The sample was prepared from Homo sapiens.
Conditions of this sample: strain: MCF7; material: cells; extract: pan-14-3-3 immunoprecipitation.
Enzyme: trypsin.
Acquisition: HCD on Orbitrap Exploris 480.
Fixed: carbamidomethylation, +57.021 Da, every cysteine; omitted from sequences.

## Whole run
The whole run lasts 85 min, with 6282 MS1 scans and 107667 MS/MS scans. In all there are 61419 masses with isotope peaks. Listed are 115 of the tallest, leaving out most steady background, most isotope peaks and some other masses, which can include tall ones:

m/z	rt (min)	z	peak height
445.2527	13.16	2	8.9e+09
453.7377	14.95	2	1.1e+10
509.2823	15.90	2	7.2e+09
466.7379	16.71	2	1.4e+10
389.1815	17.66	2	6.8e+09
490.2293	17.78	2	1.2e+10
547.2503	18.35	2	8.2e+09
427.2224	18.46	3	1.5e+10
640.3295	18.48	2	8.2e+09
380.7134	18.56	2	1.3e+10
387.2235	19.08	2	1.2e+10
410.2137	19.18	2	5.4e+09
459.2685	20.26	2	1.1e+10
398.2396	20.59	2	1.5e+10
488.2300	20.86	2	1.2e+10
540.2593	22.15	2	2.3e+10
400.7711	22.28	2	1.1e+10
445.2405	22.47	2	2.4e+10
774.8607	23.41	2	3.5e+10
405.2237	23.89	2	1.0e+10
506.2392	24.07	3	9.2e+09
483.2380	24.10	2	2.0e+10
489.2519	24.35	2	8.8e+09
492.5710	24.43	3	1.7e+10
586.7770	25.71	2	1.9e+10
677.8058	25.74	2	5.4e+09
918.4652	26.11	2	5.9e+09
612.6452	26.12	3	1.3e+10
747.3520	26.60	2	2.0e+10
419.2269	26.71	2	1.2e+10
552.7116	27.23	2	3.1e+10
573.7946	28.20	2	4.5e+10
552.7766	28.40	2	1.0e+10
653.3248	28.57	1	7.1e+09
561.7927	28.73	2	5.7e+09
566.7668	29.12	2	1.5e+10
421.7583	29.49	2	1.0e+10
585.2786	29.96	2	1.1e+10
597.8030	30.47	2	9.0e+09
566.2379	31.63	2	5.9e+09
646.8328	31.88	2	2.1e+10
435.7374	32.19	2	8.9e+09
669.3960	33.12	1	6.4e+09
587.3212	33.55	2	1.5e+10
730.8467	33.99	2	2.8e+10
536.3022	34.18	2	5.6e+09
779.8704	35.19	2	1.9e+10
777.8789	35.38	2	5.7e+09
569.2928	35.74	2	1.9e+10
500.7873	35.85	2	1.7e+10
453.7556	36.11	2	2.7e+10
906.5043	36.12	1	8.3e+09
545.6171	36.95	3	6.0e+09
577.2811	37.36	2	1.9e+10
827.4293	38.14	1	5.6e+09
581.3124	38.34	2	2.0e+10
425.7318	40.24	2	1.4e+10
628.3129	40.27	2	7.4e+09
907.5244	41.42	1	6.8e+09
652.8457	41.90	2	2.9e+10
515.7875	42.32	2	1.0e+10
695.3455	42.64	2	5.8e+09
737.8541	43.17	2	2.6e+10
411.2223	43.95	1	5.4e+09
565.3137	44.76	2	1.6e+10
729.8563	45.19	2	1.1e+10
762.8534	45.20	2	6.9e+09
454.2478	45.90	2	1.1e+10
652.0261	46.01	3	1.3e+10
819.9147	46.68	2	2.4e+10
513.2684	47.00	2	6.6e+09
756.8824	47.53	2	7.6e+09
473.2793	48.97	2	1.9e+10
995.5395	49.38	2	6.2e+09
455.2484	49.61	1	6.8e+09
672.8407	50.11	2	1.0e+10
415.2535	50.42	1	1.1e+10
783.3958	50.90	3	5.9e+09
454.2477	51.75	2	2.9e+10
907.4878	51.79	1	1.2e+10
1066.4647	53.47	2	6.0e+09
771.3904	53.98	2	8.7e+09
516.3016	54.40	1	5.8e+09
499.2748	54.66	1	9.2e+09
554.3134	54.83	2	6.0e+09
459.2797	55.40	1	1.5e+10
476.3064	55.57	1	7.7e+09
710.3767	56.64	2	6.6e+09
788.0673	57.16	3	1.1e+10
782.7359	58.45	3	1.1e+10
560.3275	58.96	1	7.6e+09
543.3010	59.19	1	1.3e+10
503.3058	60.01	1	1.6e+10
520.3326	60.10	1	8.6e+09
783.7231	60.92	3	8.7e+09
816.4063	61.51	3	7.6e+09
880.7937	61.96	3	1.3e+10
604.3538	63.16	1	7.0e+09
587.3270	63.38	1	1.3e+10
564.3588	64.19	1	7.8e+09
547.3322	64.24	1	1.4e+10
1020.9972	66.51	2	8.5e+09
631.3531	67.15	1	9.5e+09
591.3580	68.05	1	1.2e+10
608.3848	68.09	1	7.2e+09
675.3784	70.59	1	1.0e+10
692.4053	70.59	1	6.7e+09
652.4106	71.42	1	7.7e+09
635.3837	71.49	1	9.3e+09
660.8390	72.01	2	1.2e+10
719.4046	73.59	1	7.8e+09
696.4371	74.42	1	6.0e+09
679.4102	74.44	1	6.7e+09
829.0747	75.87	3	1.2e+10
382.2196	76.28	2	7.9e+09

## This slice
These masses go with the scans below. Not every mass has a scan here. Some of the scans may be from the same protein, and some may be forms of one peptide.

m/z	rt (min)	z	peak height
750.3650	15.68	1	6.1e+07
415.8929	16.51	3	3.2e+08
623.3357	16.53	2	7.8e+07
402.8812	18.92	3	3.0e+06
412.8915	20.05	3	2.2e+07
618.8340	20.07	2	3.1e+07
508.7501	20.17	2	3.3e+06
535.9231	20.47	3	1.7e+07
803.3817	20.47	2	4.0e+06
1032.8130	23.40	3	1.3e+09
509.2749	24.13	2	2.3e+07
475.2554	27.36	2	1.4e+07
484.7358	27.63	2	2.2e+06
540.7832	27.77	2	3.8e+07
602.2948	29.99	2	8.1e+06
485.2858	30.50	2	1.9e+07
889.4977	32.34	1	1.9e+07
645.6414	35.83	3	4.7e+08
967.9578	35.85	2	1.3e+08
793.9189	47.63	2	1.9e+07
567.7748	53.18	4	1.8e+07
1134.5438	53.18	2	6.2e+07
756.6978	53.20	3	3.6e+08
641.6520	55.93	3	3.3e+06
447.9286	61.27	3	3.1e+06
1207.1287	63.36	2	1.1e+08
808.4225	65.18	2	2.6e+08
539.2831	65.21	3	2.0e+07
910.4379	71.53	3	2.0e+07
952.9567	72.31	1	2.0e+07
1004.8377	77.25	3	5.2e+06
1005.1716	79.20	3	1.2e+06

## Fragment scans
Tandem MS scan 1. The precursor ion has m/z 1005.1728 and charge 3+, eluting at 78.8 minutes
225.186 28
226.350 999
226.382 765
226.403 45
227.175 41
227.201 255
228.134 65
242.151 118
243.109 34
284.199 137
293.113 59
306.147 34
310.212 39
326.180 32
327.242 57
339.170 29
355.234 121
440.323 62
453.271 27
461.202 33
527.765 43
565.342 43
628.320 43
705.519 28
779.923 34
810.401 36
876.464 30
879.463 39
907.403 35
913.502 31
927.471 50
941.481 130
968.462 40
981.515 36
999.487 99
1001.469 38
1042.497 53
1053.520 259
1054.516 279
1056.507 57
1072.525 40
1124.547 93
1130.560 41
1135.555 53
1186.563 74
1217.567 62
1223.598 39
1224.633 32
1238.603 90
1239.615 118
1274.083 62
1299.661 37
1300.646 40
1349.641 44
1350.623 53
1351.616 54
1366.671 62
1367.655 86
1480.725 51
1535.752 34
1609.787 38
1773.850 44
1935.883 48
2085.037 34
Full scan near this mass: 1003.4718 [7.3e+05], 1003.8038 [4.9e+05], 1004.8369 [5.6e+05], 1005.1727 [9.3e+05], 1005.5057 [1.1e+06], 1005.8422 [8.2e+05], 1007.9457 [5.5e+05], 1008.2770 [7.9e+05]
Marked peaks: 628.320: y5; 1053.520: y9; 1124.547: y10 +A; 1238.603: y11 +N; 1367.655: y12 +Q(deam); 1480.725: y13 +I; 1609.787: y14 +E; 1935.883: y16 +YY; 968.462: y16++; 284.199: b3 +LGL; 355.234: b4 +A; 306.147: y5-NH3++; 810.401: y7-NH3; 1349.641: y12-H2O; 1350.623: y12-NH3; 565.342: b6-NH3; 913.502: b9-H2O; 1224.633: b11-NH3; 327.242: a4; 999.487: p-NH3+++; 242.151: GLA internal; 1054.516: y9 isotope; 1239.615: y11 isotope; 1351.616: y12-NH3 isotope
Putative peptide: LGLALNYSVFYYEIQ(deam)NAPEQACHLAK
How sure: 70%
Alternatives: LGLALNYSVFYYEIQN(deam)APEQACHLAK 15%
Source protein: 14-3-3 protein gamma (YWHAG, P61981)

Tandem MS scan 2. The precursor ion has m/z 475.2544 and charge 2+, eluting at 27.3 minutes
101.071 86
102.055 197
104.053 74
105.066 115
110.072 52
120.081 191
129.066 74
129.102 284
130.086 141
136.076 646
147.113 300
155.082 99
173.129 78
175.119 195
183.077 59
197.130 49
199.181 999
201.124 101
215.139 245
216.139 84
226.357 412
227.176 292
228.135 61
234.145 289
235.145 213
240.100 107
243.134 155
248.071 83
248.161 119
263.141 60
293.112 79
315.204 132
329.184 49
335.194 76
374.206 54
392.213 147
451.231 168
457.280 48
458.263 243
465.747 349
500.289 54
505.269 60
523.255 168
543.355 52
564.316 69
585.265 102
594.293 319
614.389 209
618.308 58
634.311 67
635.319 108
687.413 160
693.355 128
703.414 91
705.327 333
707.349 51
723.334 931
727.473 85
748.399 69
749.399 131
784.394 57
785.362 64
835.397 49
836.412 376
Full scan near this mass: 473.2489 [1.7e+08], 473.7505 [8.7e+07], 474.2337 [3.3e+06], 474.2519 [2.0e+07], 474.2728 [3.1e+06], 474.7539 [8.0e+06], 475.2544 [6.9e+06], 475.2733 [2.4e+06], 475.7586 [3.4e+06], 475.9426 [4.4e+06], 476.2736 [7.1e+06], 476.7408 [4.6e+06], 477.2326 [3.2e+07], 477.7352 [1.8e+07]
Marked peaks: 147.113: y1 +K; 234.145: y2 +S; 335.194: y3 +T; 392.213: y4 +G; 523.255: y5 +M; 594.293: y6 +A; 723.334: y7 +E; 836.412: y8 +L; 227.176: b2 +LL; 129.102: y1-H2O; 130.086: y1-NH3; 374.206: y4-H2O; 705.327: y7-H2O; 199.181: a2; 215.139: LE-CO internal; 243.134: LE internal; 102.055: imm. E; 104.053: imm. M
Putative peptide: LLEAMGTSK
How sure: 99%
Source protein: Protein FAM32A (FAM32A, Q9Y421)

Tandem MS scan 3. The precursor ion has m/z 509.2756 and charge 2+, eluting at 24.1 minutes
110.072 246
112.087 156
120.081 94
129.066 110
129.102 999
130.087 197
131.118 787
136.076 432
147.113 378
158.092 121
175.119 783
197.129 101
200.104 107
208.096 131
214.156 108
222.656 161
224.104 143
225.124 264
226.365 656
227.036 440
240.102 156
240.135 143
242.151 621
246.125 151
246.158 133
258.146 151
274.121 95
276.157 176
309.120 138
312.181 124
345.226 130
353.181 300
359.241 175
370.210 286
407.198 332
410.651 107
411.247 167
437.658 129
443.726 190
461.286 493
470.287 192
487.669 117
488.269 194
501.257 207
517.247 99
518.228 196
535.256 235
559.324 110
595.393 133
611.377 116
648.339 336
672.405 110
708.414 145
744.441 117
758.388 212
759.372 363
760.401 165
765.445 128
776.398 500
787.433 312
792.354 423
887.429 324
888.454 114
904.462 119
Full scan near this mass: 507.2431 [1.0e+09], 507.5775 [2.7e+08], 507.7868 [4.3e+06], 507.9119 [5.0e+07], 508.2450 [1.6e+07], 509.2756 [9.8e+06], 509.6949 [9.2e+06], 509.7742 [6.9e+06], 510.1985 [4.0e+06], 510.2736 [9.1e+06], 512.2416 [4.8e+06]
Marked peaks: 147.113: y1 +K; 276.157: y2 +E; 407.198: y3 +M; 535.256: y4 +Q; 648.339: y5 +L; 776.398: y6 +Q; 904.462: y7 +Q; 242.151: b2 +LQ; 370.210: b3 +Q; 129.102: y1-H2O; 130.087: y1-NH3; 258.146: y2-H2O; 517.247: y4-H2O; 518.228: y4-NH3; 758.388: y6-H2O; 759.372: y6-NH3; 887.429: y7-NH3; 443.726: y7-H2O++; 225.124: b2-NH3; 353.181: b3-NH3; 214.156: a2
Putative peptide: LQQLQMEK
How sure: 99%
Source protein: Transcriptional coactivator YAP1 (YAP1, P46937)

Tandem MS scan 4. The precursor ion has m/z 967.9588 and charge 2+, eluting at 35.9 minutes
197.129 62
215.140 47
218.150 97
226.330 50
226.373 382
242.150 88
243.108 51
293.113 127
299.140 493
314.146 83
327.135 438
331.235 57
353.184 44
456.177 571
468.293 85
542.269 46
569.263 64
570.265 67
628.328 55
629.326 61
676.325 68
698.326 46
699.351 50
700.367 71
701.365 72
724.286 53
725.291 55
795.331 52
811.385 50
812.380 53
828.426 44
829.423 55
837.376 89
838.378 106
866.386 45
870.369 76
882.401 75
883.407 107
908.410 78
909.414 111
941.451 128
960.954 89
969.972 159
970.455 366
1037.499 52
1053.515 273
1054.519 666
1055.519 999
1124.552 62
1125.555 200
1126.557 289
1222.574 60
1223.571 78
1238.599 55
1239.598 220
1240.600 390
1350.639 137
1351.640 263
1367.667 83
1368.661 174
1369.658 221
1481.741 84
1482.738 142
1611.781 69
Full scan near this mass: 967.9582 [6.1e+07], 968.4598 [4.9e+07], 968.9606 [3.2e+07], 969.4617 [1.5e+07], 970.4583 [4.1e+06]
Marked peaks: 218.150: y2 +AK; 331.235: y3 +L; 468.293: y4 +H; 628.328: y5 +C; 1053.515: y9; 1124.552: y10 +A; 1238.599: y11 +N; 327.135: b2 +YY; 456.177: b3 +E; 569.263: b4 +I; 882.401: b7 +QNA; 299.140: a2; 314.146: QNA internal
Putative peptide: YYEIQNAPEQACHLAK
How sure: 99%
Source protein: 14-3-3 protein gamma (YWHAG, P61981)

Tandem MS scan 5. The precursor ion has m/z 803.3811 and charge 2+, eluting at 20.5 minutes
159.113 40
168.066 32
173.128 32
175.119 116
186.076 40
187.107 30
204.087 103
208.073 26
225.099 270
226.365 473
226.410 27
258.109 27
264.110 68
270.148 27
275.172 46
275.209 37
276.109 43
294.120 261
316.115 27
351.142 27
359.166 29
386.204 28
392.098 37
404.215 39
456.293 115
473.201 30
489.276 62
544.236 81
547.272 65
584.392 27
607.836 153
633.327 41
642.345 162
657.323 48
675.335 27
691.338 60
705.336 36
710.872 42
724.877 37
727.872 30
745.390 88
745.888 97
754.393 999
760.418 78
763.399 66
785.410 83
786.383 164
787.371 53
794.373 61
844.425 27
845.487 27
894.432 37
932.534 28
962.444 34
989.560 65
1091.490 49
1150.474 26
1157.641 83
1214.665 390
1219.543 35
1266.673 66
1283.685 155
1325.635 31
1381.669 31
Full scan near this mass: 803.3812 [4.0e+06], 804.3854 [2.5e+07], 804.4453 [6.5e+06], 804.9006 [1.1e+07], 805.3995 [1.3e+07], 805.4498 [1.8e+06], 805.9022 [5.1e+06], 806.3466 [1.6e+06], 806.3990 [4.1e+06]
Marked peaks: 175.119: y1 +R; 456.293: y4 +PAI; 584.392: y5 +K; 932.534: y8 +SFN; 989.560: y9 +G; 1157.641: y11 +PA; 1214.665: y12 +G; 607.836: y12++; 1381.669: y13 +S(ph); 691.338: y13++; 225.099: b2 +SH; 392.098: b3 +S(ph); 1150.474: b11; 1283.685: y13-H3PO4; 642.345: y13-H3PO4++; 710.872: y14-H3PO4++; 294.120: b3-H3PO4; 351.142: b4-H3PO4; 754.393: p-H3PO4++; 794.373: p-H2O++
Putative peptide: SHS(ph)GPAGSFNKPAIR
How sure: 99%
Source protein: ERBB receptor feedback inhibitor 1 (ERRFI1, Q9UJM3)

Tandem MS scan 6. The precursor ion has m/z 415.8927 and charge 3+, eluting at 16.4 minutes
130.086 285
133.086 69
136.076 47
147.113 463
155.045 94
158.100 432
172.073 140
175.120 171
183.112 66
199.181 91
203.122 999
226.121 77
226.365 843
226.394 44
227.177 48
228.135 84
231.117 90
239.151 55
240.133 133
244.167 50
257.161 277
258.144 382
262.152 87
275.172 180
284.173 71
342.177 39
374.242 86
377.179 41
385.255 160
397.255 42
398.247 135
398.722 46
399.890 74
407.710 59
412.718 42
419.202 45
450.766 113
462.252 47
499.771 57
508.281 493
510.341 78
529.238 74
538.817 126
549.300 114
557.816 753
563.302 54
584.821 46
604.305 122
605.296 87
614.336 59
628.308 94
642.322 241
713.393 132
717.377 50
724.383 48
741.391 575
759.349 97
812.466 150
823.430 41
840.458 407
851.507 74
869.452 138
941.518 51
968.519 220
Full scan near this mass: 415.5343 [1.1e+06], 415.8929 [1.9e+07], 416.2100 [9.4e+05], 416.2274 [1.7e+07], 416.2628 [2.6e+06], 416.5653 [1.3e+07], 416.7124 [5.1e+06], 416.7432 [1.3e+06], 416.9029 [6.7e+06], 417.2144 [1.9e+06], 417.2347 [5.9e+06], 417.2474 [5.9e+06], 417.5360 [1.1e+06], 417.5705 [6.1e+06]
Marked peaks: 147.113: y1 +K; 275.172: y2 +Q; 374.242: y3 +V; 244.167: y4++ +L; 450.766: y7++ +REQ; 508.281: y8++ +D; 557.816: y9++ +V; 231.117: b2 +MV; 759.349: b6; 130.086: y1-NH3; 257.161: y2-H2O; 258.144: y2-NH3; 499.771: y8-NH3++; 549.300: y9-NH3++; 203.122: a2; 529.238: DREQ internal
Putative peptide: MVDREQLVQK
How sure: 99%
Source protein: 14-3-3 protein gamma (YWHAG, P61981)

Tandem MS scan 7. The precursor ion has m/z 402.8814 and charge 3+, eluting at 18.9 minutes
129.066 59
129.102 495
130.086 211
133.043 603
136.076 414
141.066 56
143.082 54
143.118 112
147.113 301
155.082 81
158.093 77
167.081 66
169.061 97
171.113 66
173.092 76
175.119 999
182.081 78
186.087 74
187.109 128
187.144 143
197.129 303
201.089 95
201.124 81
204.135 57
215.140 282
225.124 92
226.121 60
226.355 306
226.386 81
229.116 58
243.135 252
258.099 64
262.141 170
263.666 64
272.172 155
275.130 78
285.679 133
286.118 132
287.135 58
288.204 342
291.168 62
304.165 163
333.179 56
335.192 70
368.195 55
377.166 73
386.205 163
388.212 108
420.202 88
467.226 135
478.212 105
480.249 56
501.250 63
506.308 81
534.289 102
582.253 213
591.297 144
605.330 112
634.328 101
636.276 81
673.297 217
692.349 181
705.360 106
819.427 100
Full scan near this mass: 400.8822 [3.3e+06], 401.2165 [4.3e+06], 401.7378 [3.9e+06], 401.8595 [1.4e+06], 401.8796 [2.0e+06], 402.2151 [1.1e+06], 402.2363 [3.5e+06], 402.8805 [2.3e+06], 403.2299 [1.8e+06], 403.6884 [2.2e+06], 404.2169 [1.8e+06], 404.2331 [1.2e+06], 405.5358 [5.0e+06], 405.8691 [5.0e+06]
Marked peaks: 147.113: y1 +K; 262.141: y2 +D; 333.179: y3 +A; 480.249: y4 +F; 819.427: y7 +PLE; 388.212: b3 +LHH; 243.135: b4++ +P; 129.102: y1-H2O; 130.086: y1-NH3
Putative peptide: LHHPLEFADK
How sure: 90%
Source protein: Rho GTPase-activating protein 32 (ARHGAP32, A7KAX9)

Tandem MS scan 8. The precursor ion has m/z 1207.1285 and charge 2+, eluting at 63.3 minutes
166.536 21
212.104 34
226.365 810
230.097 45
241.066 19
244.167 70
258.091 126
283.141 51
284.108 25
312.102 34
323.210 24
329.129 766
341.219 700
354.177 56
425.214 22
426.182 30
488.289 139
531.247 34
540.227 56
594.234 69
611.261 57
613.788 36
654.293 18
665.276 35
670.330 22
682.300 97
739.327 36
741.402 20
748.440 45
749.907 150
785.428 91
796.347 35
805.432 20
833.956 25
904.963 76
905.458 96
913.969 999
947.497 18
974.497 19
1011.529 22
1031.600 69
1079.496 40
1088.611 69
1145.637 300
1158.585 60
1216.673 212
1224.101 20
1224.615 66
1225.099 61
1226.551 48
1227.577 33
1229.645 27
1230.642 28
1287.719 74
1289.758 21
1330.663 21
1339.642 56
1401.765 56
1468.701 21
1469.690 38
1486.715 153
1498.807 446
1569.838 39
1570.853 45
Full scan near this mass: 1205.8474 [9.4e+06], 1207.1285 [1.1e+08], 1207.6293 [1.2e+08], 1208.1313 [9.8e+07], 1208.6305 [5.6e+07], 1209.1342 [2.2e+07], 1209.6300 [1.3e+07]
Marked peaks: no ion series assigned
Putative peptide: unknown

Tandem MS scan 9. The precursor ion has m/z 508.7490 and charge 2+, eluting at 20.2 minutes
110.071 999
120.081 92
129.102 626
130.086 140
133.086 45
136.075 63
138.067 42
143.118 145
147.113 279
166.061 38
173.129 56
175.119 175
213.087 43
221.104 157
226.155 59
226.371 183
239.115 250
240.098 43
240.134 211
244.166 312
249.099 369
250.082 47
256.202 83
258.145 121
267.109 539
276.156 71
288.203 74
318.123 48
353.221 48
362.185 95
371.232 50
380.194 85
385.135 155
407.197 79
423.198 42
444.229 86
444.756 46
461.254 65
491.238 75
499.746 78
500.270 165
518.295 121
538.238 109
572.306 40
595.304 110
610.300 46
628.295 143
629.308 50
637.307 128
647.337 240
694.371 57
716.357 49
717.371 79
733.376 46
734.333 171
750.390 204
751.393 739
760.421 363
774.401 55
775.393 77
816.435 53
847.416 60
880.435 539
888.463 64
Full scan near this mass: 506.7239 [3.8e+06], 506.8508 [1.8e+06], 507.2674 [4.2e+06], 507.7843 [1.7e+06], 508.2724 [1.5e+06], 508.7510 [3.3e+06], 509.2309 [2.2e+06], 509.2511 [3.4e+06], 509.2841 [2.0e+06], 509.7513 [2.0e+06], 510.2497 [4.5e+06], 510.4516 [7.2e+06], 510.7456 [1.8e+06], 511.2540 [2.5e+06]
Marked peaks: 147.113: y1 +K; 276.156: y2 +E; 407.197: y3 +M; 538.238: y4 +M; 637.307: y5 +V; 750.390: y6 +L; 444.229: y7++ +H; 267.109: b2 +EH; 380.194: b3 +L; 240.134: b4++ +V; 610.300: b5 +M; 129.102: y1-H2O; 130.086: y1-NH3; 258.145: y2-H2O; 249.099: b2-H2O; 362.185: b3-H2O; 461.254: b4-H2O; 239.115: a2; 499.746: p-H2O++; 110.071: imm. H
Putative peptide: EHLVMMEK
How sure: 99%
Source protein: Dual specificity protein kinase CLK3 (CLK3, P49761)
Further peaks fit a co-eluting peptide: HEGVFICR (2+, m/z 509.25): 175.119: y1; 423.198: b4; 595.304: y4; 694.371: y5; 751.393: y6; 880.435: y7

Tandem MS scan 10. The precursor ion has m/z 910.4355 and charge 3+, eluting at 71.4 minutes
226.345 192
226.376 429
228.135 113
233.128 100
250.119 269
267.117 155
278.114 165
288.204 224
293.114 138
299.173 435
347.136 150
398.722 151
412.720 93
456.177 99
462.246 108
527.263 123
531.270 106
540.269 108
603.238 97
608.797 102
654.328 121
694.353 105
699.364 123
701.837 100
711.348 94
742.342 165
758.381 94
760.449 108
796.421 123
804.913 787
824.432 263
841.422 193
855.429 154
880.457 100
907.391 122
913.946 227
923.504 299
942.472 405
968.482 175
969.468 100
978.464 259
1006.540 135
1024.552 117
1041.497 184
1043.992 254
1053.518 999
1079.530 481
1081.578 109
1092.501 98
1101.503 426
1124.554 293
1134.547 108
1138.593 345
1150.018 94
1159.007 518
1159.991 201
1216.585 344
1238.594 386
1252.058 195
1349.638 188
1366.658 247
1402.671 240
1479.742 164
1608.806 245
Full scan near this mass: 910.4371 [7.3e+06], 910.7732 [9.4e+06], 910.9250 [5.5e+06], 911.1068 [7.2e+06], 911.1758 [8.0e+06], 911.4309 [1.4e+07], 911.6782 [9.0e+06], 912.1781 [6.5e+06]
Compared with scan 4, the neutral mass is about 794.38 Da heavier. The peaks in common include that scan's y9, y10 and y11.
Marked peaks: 699.364: y6; 1053.518: y9 +PEQ; 527.263: y9++; 1124.554: y10 +A; 1238.594: y11 +N; 1366.658: y12 +Q; 1479.742: y13 +I; 1041.497: y17++; 1134.547: y19++ +SV; 299.173: b3 +ALN; 1349.638: y12-NH3; 456.177: YYE internal
Putative peptide: ALNYSVFYYEIQNAPEQACHLAK
How sure: 90%
Source protein: 14-3-3 protein gamma (YWHAG, P61981)

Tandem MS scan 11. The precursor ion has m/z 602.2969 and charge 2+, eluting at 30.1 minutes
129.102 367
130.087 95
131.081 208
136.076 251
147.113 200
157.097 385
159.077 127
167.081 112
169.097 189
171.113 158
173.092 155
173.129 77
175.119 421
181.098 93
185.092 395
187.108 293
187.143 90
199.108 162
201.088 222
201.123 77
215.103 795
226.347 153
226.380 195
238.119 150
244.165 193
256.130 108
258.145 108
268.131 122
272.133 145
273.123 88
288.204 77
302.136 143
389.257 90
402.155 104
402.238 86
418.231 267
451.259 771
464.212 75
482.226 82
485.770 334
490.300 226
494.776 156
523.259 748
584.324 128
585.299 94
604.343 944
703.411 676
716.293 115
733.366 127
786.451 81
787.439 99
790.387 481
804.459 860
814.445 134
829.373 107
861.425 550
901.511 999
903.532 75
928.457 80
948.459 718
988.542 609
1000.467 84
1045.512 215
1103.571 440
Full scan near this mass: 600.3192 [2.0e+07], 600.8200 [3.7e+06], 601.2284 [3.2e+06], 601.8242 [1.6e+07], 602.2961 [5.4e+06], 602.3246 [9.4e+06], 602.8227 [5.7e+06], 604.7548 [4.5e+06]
Marked peaks: 175.119: y1 +R; 733.366: y6; 790.387: y7 +G; 861.425: y8 +A; 948.459: y9 +S; 1045.512: y10 +P; 523.259: y10++; 159.077: b2 +SA; 256.130: b3 +P; 272.133: y2-H2O; 273.123: y2-NH3; 238.119: b3-H2O; 131.081: a2
Putative peptide: SAPSAGGCLLDR
How sure: 99%
Source protein: mRNA decay activator protein ZFP36L1 (ZFP36L1, Q07352)

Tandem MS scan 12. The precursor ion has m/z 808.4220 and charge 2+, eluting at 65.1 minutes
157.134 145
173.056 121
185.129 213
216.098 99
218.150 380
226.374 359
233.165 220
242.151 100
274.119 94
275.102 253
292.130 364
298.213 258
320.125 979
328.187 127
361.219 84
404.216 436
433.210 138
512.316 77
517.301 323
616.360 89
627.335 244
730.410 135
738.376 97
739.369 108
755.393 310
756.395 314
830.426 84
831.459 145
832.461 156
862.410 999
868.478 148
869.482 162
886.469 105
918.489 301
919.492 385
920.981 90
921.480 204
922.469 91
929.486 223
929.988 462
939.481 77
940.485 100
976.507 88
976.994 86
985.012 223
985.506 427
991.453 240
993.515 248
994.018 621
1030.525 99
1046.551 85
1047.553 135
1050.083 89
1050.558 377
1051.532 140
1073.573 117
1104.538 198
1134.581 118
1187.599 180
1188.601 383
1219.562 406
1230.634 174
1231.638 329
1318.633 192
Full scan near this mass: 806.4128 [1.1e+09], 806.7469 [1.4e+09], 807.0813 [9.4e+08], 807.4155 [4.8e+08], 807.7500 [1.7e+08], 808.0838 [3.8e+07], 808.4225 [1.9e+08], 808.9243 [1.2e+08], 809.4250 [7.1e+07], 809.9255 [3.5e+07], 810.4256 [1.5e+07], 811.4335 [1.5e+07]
Marked peaks: 361.219: y3 +SVR; 862.410: y8; 991.453: y9 +E; 1104.538: y10 +L; 1219.562: y11 +D; 1318.633: y12 +V; 185.129: b2 +AI; 298.213: b3 +L; 157.134: a2
Putative peptide: AILVDLEPGTMDSVR
How sure: 99%
Source protein: Tubulin beta chain (TUBB, P07437) (or a close relative)

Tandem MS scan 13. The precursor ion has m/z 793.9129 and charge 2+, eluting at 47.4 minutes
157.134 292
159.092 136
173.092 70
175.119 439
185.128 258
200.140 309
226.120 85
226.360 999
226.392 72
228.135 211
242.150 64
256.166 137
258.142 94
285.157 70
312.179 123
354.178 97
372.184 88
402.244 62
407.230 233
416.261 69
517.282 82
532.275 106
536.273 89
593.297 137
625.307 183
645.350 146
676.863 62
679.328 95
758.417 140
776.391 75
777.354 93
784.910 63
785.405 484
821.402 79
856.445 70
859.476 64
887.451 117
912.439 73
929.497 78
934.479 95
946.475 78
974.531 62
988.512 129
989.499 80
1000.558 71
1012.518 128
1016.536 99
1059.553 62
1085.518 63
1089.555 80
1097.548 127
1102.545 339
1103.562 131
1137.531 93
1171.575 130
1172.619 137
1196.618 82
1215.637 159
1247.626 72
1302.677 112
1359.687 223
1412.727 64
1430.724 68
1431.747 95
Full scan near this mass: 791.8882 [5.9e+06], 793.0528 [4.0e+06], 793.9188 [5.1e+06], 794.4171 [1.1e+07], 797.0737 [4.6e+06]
Marked peaks: 175.119: y1 +R; 402.244: y3 +VQ; 517.282: y4 +D; 758.417: y6 +LQ; 887.451: y7 +E; 988.512: y8 +T; 1102.545: y9 +N; 1215.637: y10 +I; 1302.677: y11 +S; 1359.687: y12 +G; 228.135: b2 +NL; 285.157: b3 +G; 372.184: b4 +S; 1412.727: b13; 1085.518: y9-NH3; 354.178: b4-H2O; 200.140: a2; 784.910: p-H2O++; 785.405: p-NH3++
Putative peptide: NLGSINTELQDVQR
How sure: 99%
Source protein: Vesicle-trafficking protein SEC22b (SEC22B, O75396)

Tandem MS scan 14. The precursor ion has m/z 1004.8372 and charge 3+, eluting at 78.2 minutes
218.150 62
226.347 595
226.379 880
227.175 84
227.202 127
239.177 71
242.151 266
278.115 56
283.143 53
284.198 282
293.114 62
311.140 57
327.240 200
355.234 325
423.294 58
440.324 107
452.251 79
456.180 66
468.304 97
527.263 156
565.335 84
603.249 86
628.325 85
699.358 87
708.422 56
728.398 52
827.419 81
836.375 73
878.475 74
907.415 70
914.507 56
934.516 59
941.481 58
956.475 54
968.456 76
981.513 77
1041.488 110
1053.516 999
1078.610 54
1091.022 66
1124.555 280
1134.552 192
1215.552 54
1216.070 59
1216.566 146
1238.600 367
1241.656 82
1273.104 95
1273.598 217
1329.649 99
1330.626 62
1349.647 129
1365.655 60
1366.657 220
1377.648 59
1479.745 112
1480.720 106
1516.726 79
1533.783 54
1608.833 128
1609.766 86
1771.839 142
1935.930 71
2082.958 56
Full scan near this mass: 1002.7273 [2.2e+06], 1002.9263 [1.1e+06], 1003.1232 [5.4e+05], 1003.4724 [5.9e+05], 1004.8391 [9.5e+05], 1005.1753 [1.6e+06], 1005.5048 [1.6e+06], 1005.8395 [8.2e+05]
Against scan 10, the neutral mass is about 283.21 Da heavier. Shared peaks include that scan's y9, y9++, y10, y11, y12, y13, y17++ and y19++.
Marked peaks: 218.150: y2 +AK; 628.325: y5 +CHL; 699.358: y6 +A; 827.419: y7 +Q; 956.475: y8 +E; 1053.516: y9 +P; 527.263: y9++; 1124.555: y10 +A; 1238.600: y11 +N; 1366.657: y12 +Q; 1479.745: y13 +I; 1771.839: y15 +YE; 1041.488: y17++ +FY; 1091.022: y18++ +V; 1134.552: y19++ +S; 1216.070: y20++ +Y; 1273.104: y21++ +N; 1329.649: y22++ +L; 284.198: b3 +LGL; 355.234: b4 +A; 1078.610: b10; 1241.656: b11 +Y; 1533.783: b13 +YE; 1349.647: y12-NH3; 565.335: b6-NH3; 728.398: b7-NH3; 914.507: b9-NH3; 1516.726: b13-NH3; 327.240: a4; 242.151: IQ internal; 278.115: NY internal; 283.143: NAP internal; 293.114: YE internal; 311.140: FY internal; 456.180: YYE internal; 603.249: FYYE internal; 1216.566: y20++ isotope; 1273.598: y21++ isotope
Putative peptide: LGLALNYSVFYYEIQNAPEQACHLAK
How sure: 99%
Source protein: 14-3-3 protein gamma (YWHAG, P61981)

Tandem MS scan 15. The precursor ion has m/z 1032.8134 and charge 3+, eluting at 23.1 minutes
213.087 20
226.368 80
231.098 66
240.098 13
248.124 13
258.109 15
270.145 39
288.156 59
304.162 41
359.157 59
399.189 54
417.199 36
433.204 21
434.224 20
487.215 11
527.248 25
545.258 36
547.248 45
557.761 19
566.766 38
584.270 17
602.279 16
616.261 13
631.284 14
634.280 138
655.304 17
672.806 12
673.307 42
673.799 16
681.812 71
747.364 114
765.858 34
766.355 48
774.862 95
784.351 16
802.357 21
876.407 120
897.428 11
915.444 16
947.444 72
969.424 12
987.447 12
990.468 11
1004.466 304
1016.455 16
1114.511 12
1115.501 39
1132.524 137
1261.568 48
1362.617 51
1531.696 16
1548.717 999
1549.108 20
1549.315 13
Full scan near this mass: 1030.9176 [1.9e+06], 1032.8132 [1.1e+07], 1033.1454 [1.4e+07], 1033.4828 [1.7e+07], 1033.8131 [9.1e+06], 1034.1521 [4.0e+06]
Marked peaks: no ion series assigned
Putative peptide: not identified

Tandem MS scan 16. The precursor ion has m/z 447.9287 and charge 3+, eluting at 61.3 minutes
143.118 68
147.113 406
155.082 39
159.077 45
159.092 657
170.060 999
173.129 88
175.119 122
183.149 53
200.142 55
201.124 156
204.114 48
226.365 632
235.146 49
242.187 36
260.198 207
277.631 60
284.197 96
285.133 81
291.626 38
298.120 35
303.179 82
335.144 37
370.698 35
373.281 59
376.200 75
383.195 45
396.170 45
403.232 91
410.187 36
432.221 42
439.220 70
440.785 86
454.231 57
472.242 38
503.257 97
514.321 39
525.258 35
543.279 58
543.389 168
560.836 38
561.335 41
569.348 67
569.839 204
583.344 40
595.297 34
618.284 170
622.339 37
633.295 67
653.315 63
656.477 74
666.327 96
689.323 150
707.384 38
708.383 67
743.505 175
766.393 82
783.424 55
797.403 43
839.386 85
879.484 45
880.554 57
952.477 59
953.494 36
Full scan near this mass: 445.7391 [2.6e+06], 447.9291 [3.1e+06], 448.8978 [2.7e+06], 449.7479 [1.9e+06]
Marked peaks: 147.113: y1 +K; 260.198: y2 +L; 373.281: y3 +I; 543.389: y5 +GL; 656.477: y6 +I; 743.505: y7 +S; 880.554: y8 +H; 440.785: y8++; 514.321: y9++ +F; 242.187: y2-H2O; 569.348: y10-H2O++; 569.839: y10-NH3++; 298.120: b2-NH3; 291.626: b4-NH3++; 335.144: b5-NH3++; 839.386: b7-NH3; 952.477: b8-NH3; 284.197: IGL internal; 159.092: imm. W
Putative peptide: WQFHSIGLILK
How sure: 99%
Source protein: Ral GTPase-activating protein subunit alpha-1 (RALGAPA1, Q6GYQ0)

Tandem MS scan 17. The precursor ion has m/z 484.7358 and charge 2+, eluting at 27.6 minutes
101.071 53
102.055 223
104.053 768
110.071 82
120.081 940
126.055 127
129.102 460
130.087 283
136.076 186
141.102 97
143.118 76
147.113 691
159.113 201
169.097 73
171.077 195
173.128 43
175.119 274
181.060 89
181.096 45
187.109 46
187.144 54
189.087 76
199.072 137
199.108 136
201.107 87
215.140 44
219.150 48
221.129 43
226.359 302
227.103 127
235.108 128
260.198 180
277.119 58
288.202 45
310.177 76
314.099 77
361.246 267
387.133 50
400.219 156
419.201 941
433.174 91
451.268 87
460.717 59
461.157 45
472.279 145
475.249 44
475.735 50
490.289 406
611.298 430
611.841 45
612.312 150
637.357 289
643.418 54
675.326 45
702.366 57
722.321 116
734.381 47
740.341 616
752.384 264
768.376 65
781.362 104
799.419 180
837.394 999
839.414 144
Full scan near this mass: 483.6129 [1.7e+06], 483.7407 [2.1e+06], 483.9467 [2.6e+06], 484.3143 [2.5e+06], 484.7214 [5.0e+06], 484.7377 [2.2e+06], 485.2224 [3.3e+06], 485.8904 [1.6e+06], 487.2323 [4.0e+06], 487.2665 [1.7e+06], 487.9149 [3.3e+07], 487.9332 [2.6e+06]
Marked peaks: 147.113: y1 +K; 260.198: y2 +I; 361.246: y3 +T; 490.289: y4 +E; 637.357: y5 +F; 752.384: y6 +D; 839.414: y7 +S; 129.102: y1-H2O; 130.087: y1-NH3; 472.279: y4-H2O; 310.177: y5-H2O++; 734.381: y6-H2O; 199.072: b2-H2O; 314.099: b3-H2O; 102.055: a1; 189.087: a2; 120.081: imm. F
Putative peptide: ESDFETIK
How sure: 90%
Source protein: Microtubule-associated serine/threonine-protein kinase 4 (MAST4, O15021) (or a close relative)
Further peaks fit a co-eluting peptide: MPECYIR (2+, m/z 484.72): 175.119: y1; 288.202: y2; 451.268: y3; 611.298: y4; 740.341: y5; 837.394: y6

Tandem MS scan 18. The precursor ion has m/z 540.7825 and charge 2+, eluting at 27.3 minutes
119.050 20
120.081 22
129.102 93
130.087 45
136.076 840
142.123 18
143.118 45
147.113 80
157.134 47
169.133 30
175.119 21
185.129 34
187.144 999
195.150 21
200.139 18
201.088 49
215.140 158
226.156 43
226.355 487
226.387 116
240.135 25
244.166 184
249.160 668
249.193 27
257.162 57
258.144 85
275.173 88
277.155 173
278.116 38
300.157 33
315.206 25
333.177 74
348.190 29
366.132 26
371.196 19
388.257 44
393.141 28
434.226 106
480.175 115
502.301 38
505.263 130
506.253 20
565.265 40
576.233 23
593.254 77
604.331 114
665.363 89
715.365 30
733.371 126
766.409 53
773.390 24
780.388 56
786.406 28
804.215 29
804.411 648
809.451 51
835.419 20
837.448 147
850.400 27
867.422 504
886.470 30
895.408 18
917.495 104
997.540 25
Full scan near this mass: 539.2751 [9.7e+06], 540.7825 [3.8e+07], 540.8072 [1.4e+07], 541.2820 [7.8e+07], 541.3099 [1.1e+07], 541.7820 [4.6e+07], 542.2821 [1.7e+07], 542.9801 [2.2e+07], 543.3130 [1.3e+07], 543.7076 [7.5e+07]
Marked peaks: 147.113: y1 +K; 333.177: y3 +GE; 434.226: y4 +T; 505.263: y5 +A; 604.331: y6 +V; 733.371: y7 +E; 804.411: y8 +A; 917.495: y9 +L; 277.155: b2 +YL; 348.190: b3 +A; 129.102: y1-H2O; 130.087: y1-NH3; 258.144: y2-H2O; 715.365: y7-H2O; 786.406: y8-H2O; 249.160: a2; 157.134: LA-CO internal; 185.129: LA internal; 201.088: AE internal; 300.157: AEV internal; 371.196: AEVA internal; 136.076: imm. Y
Putative peptide: YLAEVATGEK
How sure: 99%
Source protein: 14-3-3 protein gamma (YWHAG, P61981)

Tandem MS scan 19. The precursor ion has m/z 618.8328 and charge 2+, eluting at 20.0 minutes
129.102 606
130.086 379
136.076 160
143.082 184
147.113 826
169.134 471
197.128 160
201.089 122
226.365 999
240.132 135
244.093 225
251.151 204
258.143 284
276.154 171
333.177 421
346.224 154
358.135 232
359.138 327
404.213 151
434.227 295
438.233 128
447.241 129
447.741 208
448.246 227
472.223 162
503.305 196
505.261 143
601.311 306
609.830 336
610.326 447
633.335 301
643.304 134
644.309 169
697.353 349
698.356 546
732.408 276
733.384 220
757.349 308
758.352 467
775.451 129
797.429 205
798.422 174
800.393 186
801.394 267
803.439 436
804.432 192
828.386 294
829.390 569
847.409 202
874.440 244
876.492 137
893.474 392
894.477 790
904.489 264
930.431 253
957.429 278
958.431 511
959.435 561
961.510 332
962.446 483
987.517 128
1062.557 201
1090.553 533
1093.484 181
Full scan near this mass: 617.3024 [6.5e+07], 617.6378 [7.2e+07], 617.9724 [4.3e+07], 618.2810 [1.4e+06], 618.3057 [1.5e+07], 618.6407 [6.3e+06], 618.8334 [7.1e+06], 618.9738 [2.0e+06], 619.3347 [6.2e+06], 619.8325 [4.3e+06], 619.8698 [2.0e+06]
Against scan 18, this peptide measures about 156.10 Da heavier. Shared peaks include scan 18's y1, y3, y4 and y5.
Marked peaks: 147.113: y1 +K; 276.154: y2 +E; 333.177: y3 +G; 434.227: y4 +T; 505.261: y5 +A; 633.335: b5; 732.408: b6 +V; 803.439: b7 +A; 904.489: b8 +T; 961.510: b9 +G; 1090.553: b10 +E; 129.102: y1-H2O; 130.086: y1-NH3; 258.143: y2-H2O; 1062.557: y10-H2O; 775.451: a7; 876.492: a8; 609.830: p-H2O++; 610.326: p-NH3++; 136.076: imm. Y
Putative peptide: RYLAEVATGEK
How sure: 99%
Source protein: 14-3-3 protein gamma (YWHAG, P61981)

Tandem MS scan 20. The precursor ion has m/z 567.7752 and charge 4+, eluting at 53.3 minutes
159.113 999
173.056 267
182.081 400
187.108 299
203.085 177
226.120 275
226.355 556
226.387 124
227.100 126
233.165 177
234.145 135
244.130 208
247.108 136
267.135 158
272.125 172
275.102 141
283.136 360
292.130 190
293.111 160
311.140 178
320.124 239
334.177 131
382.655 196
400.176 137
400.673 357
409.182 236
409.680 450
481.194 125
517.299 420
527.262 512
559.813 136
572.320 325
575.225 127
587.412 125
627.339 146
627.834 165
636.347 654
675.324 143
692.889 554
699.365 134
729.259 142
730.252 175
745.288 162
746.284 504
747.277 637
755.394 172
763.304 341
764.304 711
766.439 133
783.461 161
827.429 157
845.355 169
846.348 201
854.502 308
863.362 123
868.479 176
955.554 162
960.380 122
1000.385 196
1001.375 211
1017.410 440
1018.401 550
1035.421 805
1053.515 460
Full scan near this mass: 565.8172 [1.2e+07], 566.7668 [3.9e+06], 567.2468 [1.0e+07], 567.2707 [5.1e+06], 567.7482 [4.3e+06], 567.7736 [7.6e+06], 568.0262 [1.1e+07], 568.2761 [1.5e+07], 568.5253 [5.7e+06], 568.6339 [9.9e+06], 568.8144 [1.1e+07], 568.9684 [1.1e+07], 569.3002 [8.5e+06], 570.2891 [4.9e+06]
Compared with scan 10, the neutral mass is about 461.21 Da lighter. The peaks in common include scan 10's y6, y9 and y9++.
Marked peaks: 699.365: y6; 827.429: y7 +Q; 1053.515: y9 +PE; 527.262: y9++; 187.108: b2 +SV; 334.177: b3 +F; 675.324: y12-NH3++; 159.113: a2
Putative peptide: SVFYYEIQNAPEQACHLAK
How sure: 85%
Source protein: 14-3-3 protein gamma (YWHAG, P61981)

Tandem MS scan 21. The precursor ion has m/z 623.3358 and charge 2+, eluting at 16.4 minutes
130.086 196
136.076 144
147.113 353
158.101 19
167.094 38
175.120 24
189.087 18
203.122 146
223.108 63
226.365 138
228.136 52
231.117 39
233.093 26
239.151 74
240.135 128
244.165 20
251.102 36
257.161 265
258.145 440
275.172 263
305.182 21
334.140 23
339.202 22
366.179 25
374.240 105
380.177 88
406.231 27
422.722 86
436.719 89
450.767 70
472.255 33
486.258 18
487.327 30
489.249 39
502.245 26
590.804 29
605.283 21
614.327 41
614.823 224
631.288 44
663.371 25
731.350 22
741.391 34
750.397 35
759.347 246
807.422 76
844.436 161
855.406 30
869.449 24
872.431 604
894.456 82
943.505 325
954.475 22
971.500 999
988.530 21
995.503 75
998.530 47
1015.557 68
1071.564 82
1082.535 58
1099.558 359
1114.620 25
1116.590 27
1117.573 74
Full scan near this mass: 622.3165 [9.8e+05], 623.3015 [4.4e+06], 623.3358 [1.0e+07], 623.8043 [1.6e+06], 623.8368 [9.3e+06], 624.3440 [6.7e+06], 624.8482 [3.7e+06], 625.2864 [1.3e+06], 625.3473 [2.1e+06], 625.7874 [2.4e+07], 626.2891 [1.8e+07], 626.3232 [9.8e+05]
Same neutral mass as scan 6, in a different charge state and at about the same time. Recurring here: scan 6's b2, b6, y1, y2, y3 and y7++.
Marked peaks: 147.113: y1 +K; 275.172: y2 +Q; 374.240: y3 +V; 487.327: y4 +L; 450.767: y7++ +REQ; 1015.557: y8 +D; 1114.620: y9 +V; 231.117: b2 +MV; 502.245: b4 +DR; 631.288: b5 +E; 759.347: b6 +Q; 380.177: b6++; 872.431: b7 +L; 436.719: b7++; 971.500: b8 +V; 486.258: b8++; 1099.558: b9 +Q; 130.086: y1-NH3; 257.161: y2-H2O; 258.145: y2-NH3; 998.530: y8-NH3; 855.406: b7-NH3; 954.475: b8-NH3; 1082.535: b9-NH3; 203.122: a2; 731.350: a6; 844.436: a7; 943.505: a8; 1071.564: a9; 614.327: p-H2O++; 614.823: p-NH3++; 228.136: VQ internal
Putative peptide: MVDREQLVQK
How sure: 99%
Source protein: 14-3-3 protein gamma (YWHAG, P61981)
Further peaks fit a co-eluting peptide: YSTSGSSGLTTGK (2+, m/z 623.30): 251.102: b2; 305.182: y3; 406.231: y4; 663.371: y7; 750.397: y8; 807.422: y9; 894.456: y10; 995.503: y11

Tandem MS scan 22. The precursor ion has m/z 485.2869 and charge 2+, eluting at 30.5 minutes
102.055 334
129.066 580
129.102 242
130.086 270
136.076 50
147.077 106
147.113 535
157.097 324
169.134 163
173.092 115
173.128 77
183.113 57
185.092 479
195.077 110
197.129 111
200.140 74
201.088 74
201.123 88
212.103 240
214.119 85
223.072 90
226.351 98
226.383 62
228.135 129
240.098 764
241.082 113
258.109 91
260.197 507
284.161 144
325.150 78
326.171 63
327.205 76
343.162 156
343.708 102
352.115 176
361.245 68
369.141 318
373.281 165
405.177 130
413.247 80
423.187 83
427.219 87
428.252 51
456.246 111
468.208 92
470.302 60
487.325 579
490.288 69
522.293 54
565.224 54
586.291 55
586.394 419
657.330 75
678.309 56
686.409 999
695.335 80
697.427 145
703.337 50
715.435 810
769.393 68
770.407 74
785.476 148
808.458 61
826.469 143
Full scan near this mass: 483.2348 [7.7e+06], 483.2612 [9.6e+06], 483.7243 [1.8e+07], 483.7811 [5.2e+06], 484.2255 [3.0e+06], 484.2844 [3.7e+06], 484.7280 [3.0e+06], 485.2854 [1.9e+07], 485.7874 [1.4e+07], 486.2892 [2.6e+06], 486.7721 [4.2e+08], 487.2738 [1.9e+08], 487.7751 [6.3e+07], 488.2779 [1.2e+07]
Marked peaks: 147.113: y1 +K; 260.197: y2 +L; 361.245: y3 +T; 490.288: y4 +E; 686.409: y6 +PV; 343.708: y6++; 785.476: y7 +V; 185.092: b2 +SP; 284.161: b3 +V; 129.102: y1-H2O; 130.086: y1-NH3; 157.097: a2; 326.171: PVE internal; 427.219: PVET internal; 522.293: PVPVE internal; 102.055: imm. E
Putative peptide: SPVPVETLK
How sure: 99%
Source protein: Leucine-rich repeat flightless-interacting protein 1 (LRRFIP1, Q32MZ4)

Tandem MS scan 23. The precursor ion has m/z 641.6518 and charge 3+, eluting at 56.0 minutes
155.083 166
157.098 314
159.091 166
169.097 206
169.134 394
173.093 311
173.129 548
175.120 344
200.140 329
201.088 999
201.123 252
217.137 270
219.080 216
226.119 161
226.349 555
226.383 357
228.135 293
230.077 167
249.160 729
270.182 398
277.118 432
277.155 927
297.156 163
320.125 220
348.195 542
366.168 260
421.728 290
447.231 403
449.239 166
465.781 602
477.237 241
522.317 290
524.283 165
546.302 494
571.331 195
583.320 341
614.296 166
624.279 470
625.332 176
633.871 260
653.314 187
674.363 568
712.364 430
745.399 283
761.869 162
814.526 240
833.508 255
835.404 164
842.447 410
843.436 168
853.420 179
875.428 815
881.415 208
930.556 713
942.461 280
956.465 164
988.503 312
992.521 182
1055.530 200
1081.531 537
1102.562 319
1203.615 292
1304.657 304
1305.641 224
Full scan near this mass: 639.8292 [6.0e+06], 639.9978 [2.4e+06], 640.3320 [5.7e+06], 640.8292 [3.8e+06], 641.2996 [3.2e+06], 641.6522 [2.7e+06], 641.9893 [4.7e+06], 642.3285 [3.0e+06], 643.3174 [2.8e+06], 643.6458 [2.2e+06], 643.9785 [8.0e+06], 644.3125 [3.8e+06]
Marked peaks: 583.320: y5; 712.364: y6 +E; 875.428: y7 +Y; 988.503: y8 +L; 1102.562: y9 +N; 1203.615: y10 +T; 1304.657: y11 +T; 761.869: y13++ +SM; 157.098: b2 +VG; 270.182: b3 +L
Putative peptide: VGLMSMTTNLYEGHIEK
How sure: 99%
Source protein: Microtubule-associated serine/threonine-protein kinase 4 (MAST4, O15021)

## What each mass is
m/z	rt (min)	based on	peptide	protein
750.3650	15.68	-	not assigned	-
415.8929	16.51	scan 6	MVDREQLVQK	YWHAG
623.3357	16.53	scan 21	MVDREQLVQK	YWHAG
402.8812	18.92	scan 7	LHHPLEFADK	ARHGAP32
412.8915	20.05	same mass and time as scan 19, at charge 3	RYLAEVATGEK	YWHAG
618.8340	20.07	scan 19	RYLAEVATGEK	YWHAG
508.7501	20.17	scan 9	EHLVMMEK	CLK3
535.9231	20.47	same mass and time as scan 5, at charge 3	SHS(ph)GPAGSFNKPAIR	ERRFI1
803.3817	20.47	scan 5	SHS(ph)GPAGSFNKPAIR	ERRFI1
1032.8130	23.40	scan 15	not assigned	-
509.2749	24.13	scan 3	LQQLQMEK	YAP1
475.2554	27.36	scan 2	LLEAMGTSK	FAM32A
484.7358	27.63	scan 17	ESDFETIK	MAST4 (or a close relative)
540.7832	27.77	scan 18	YLAEVATGEK	YWHAG
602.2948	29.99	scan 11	SAPSAGGCLLDR	ZFP36L1
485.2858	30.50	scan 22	SPVPVETLK	LRRFIP1
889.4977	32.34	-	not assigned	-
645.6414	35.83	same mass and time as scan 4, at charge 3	YYEIQNAPEQACHLAK	YWHAG
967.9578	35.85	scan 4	YYEIQNAPEQACHLAK	YWHAG
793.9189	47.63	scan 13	NLGSINTELQDVQR	SEC22B
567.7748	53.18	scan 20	SVFYYEIQNAPEQACHLAK	YWHAG
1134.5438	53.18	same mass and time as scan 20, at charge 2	SVFYYEIQNAPEQACHLAK	YWHAG
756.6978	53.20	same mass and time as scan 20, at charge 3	SVFYYEIQNAPEQACHLAK	YWHAG
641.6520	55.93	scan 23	VGLMSMTTNLYEGHIEK	MAST4
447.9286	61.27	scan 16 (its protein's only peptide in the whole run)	WQFHSIGLILK	RALGAPA1 (rests on one peptide)
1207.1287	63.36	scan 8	not assigned	-
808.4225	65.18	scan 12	AILVDLEPGTMDSVR	TUBB (or a close relative)
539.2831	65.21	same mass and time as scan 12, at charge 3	AILVDLEPGTMDSVR	TUBB (or a close relative)
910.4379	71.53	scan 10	ALNYSVFYYEIQNAPEQACHLAK	YWHAG
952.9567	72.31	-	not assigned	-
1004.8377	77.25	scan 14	LGLALNYSVFYYEIQNAPEQACHLAK	YWHAG
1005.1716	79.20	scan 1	LGLALNYSVFYYEIQ(deam)NAPEQACHLAK (site uncertain)	YWHAG

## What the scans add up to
- Scans 1, 4, 6, 10, 14, 18, 19, 20 and 21: 7 peptides of 14-3-3 protein gamma (YWHAG, P61981). These scans cover residues 1-10, 132-142 and 173-198 of its 247 residues.
- Scans 17 and 23: 2 peptides of Microtubule-associated serine/threonine-protein kinase 4 (MAST4, O15021). These scans cover residues 567-574 and 717-733 of its 2623 residues. 1 of the peptides could also come from a close relative.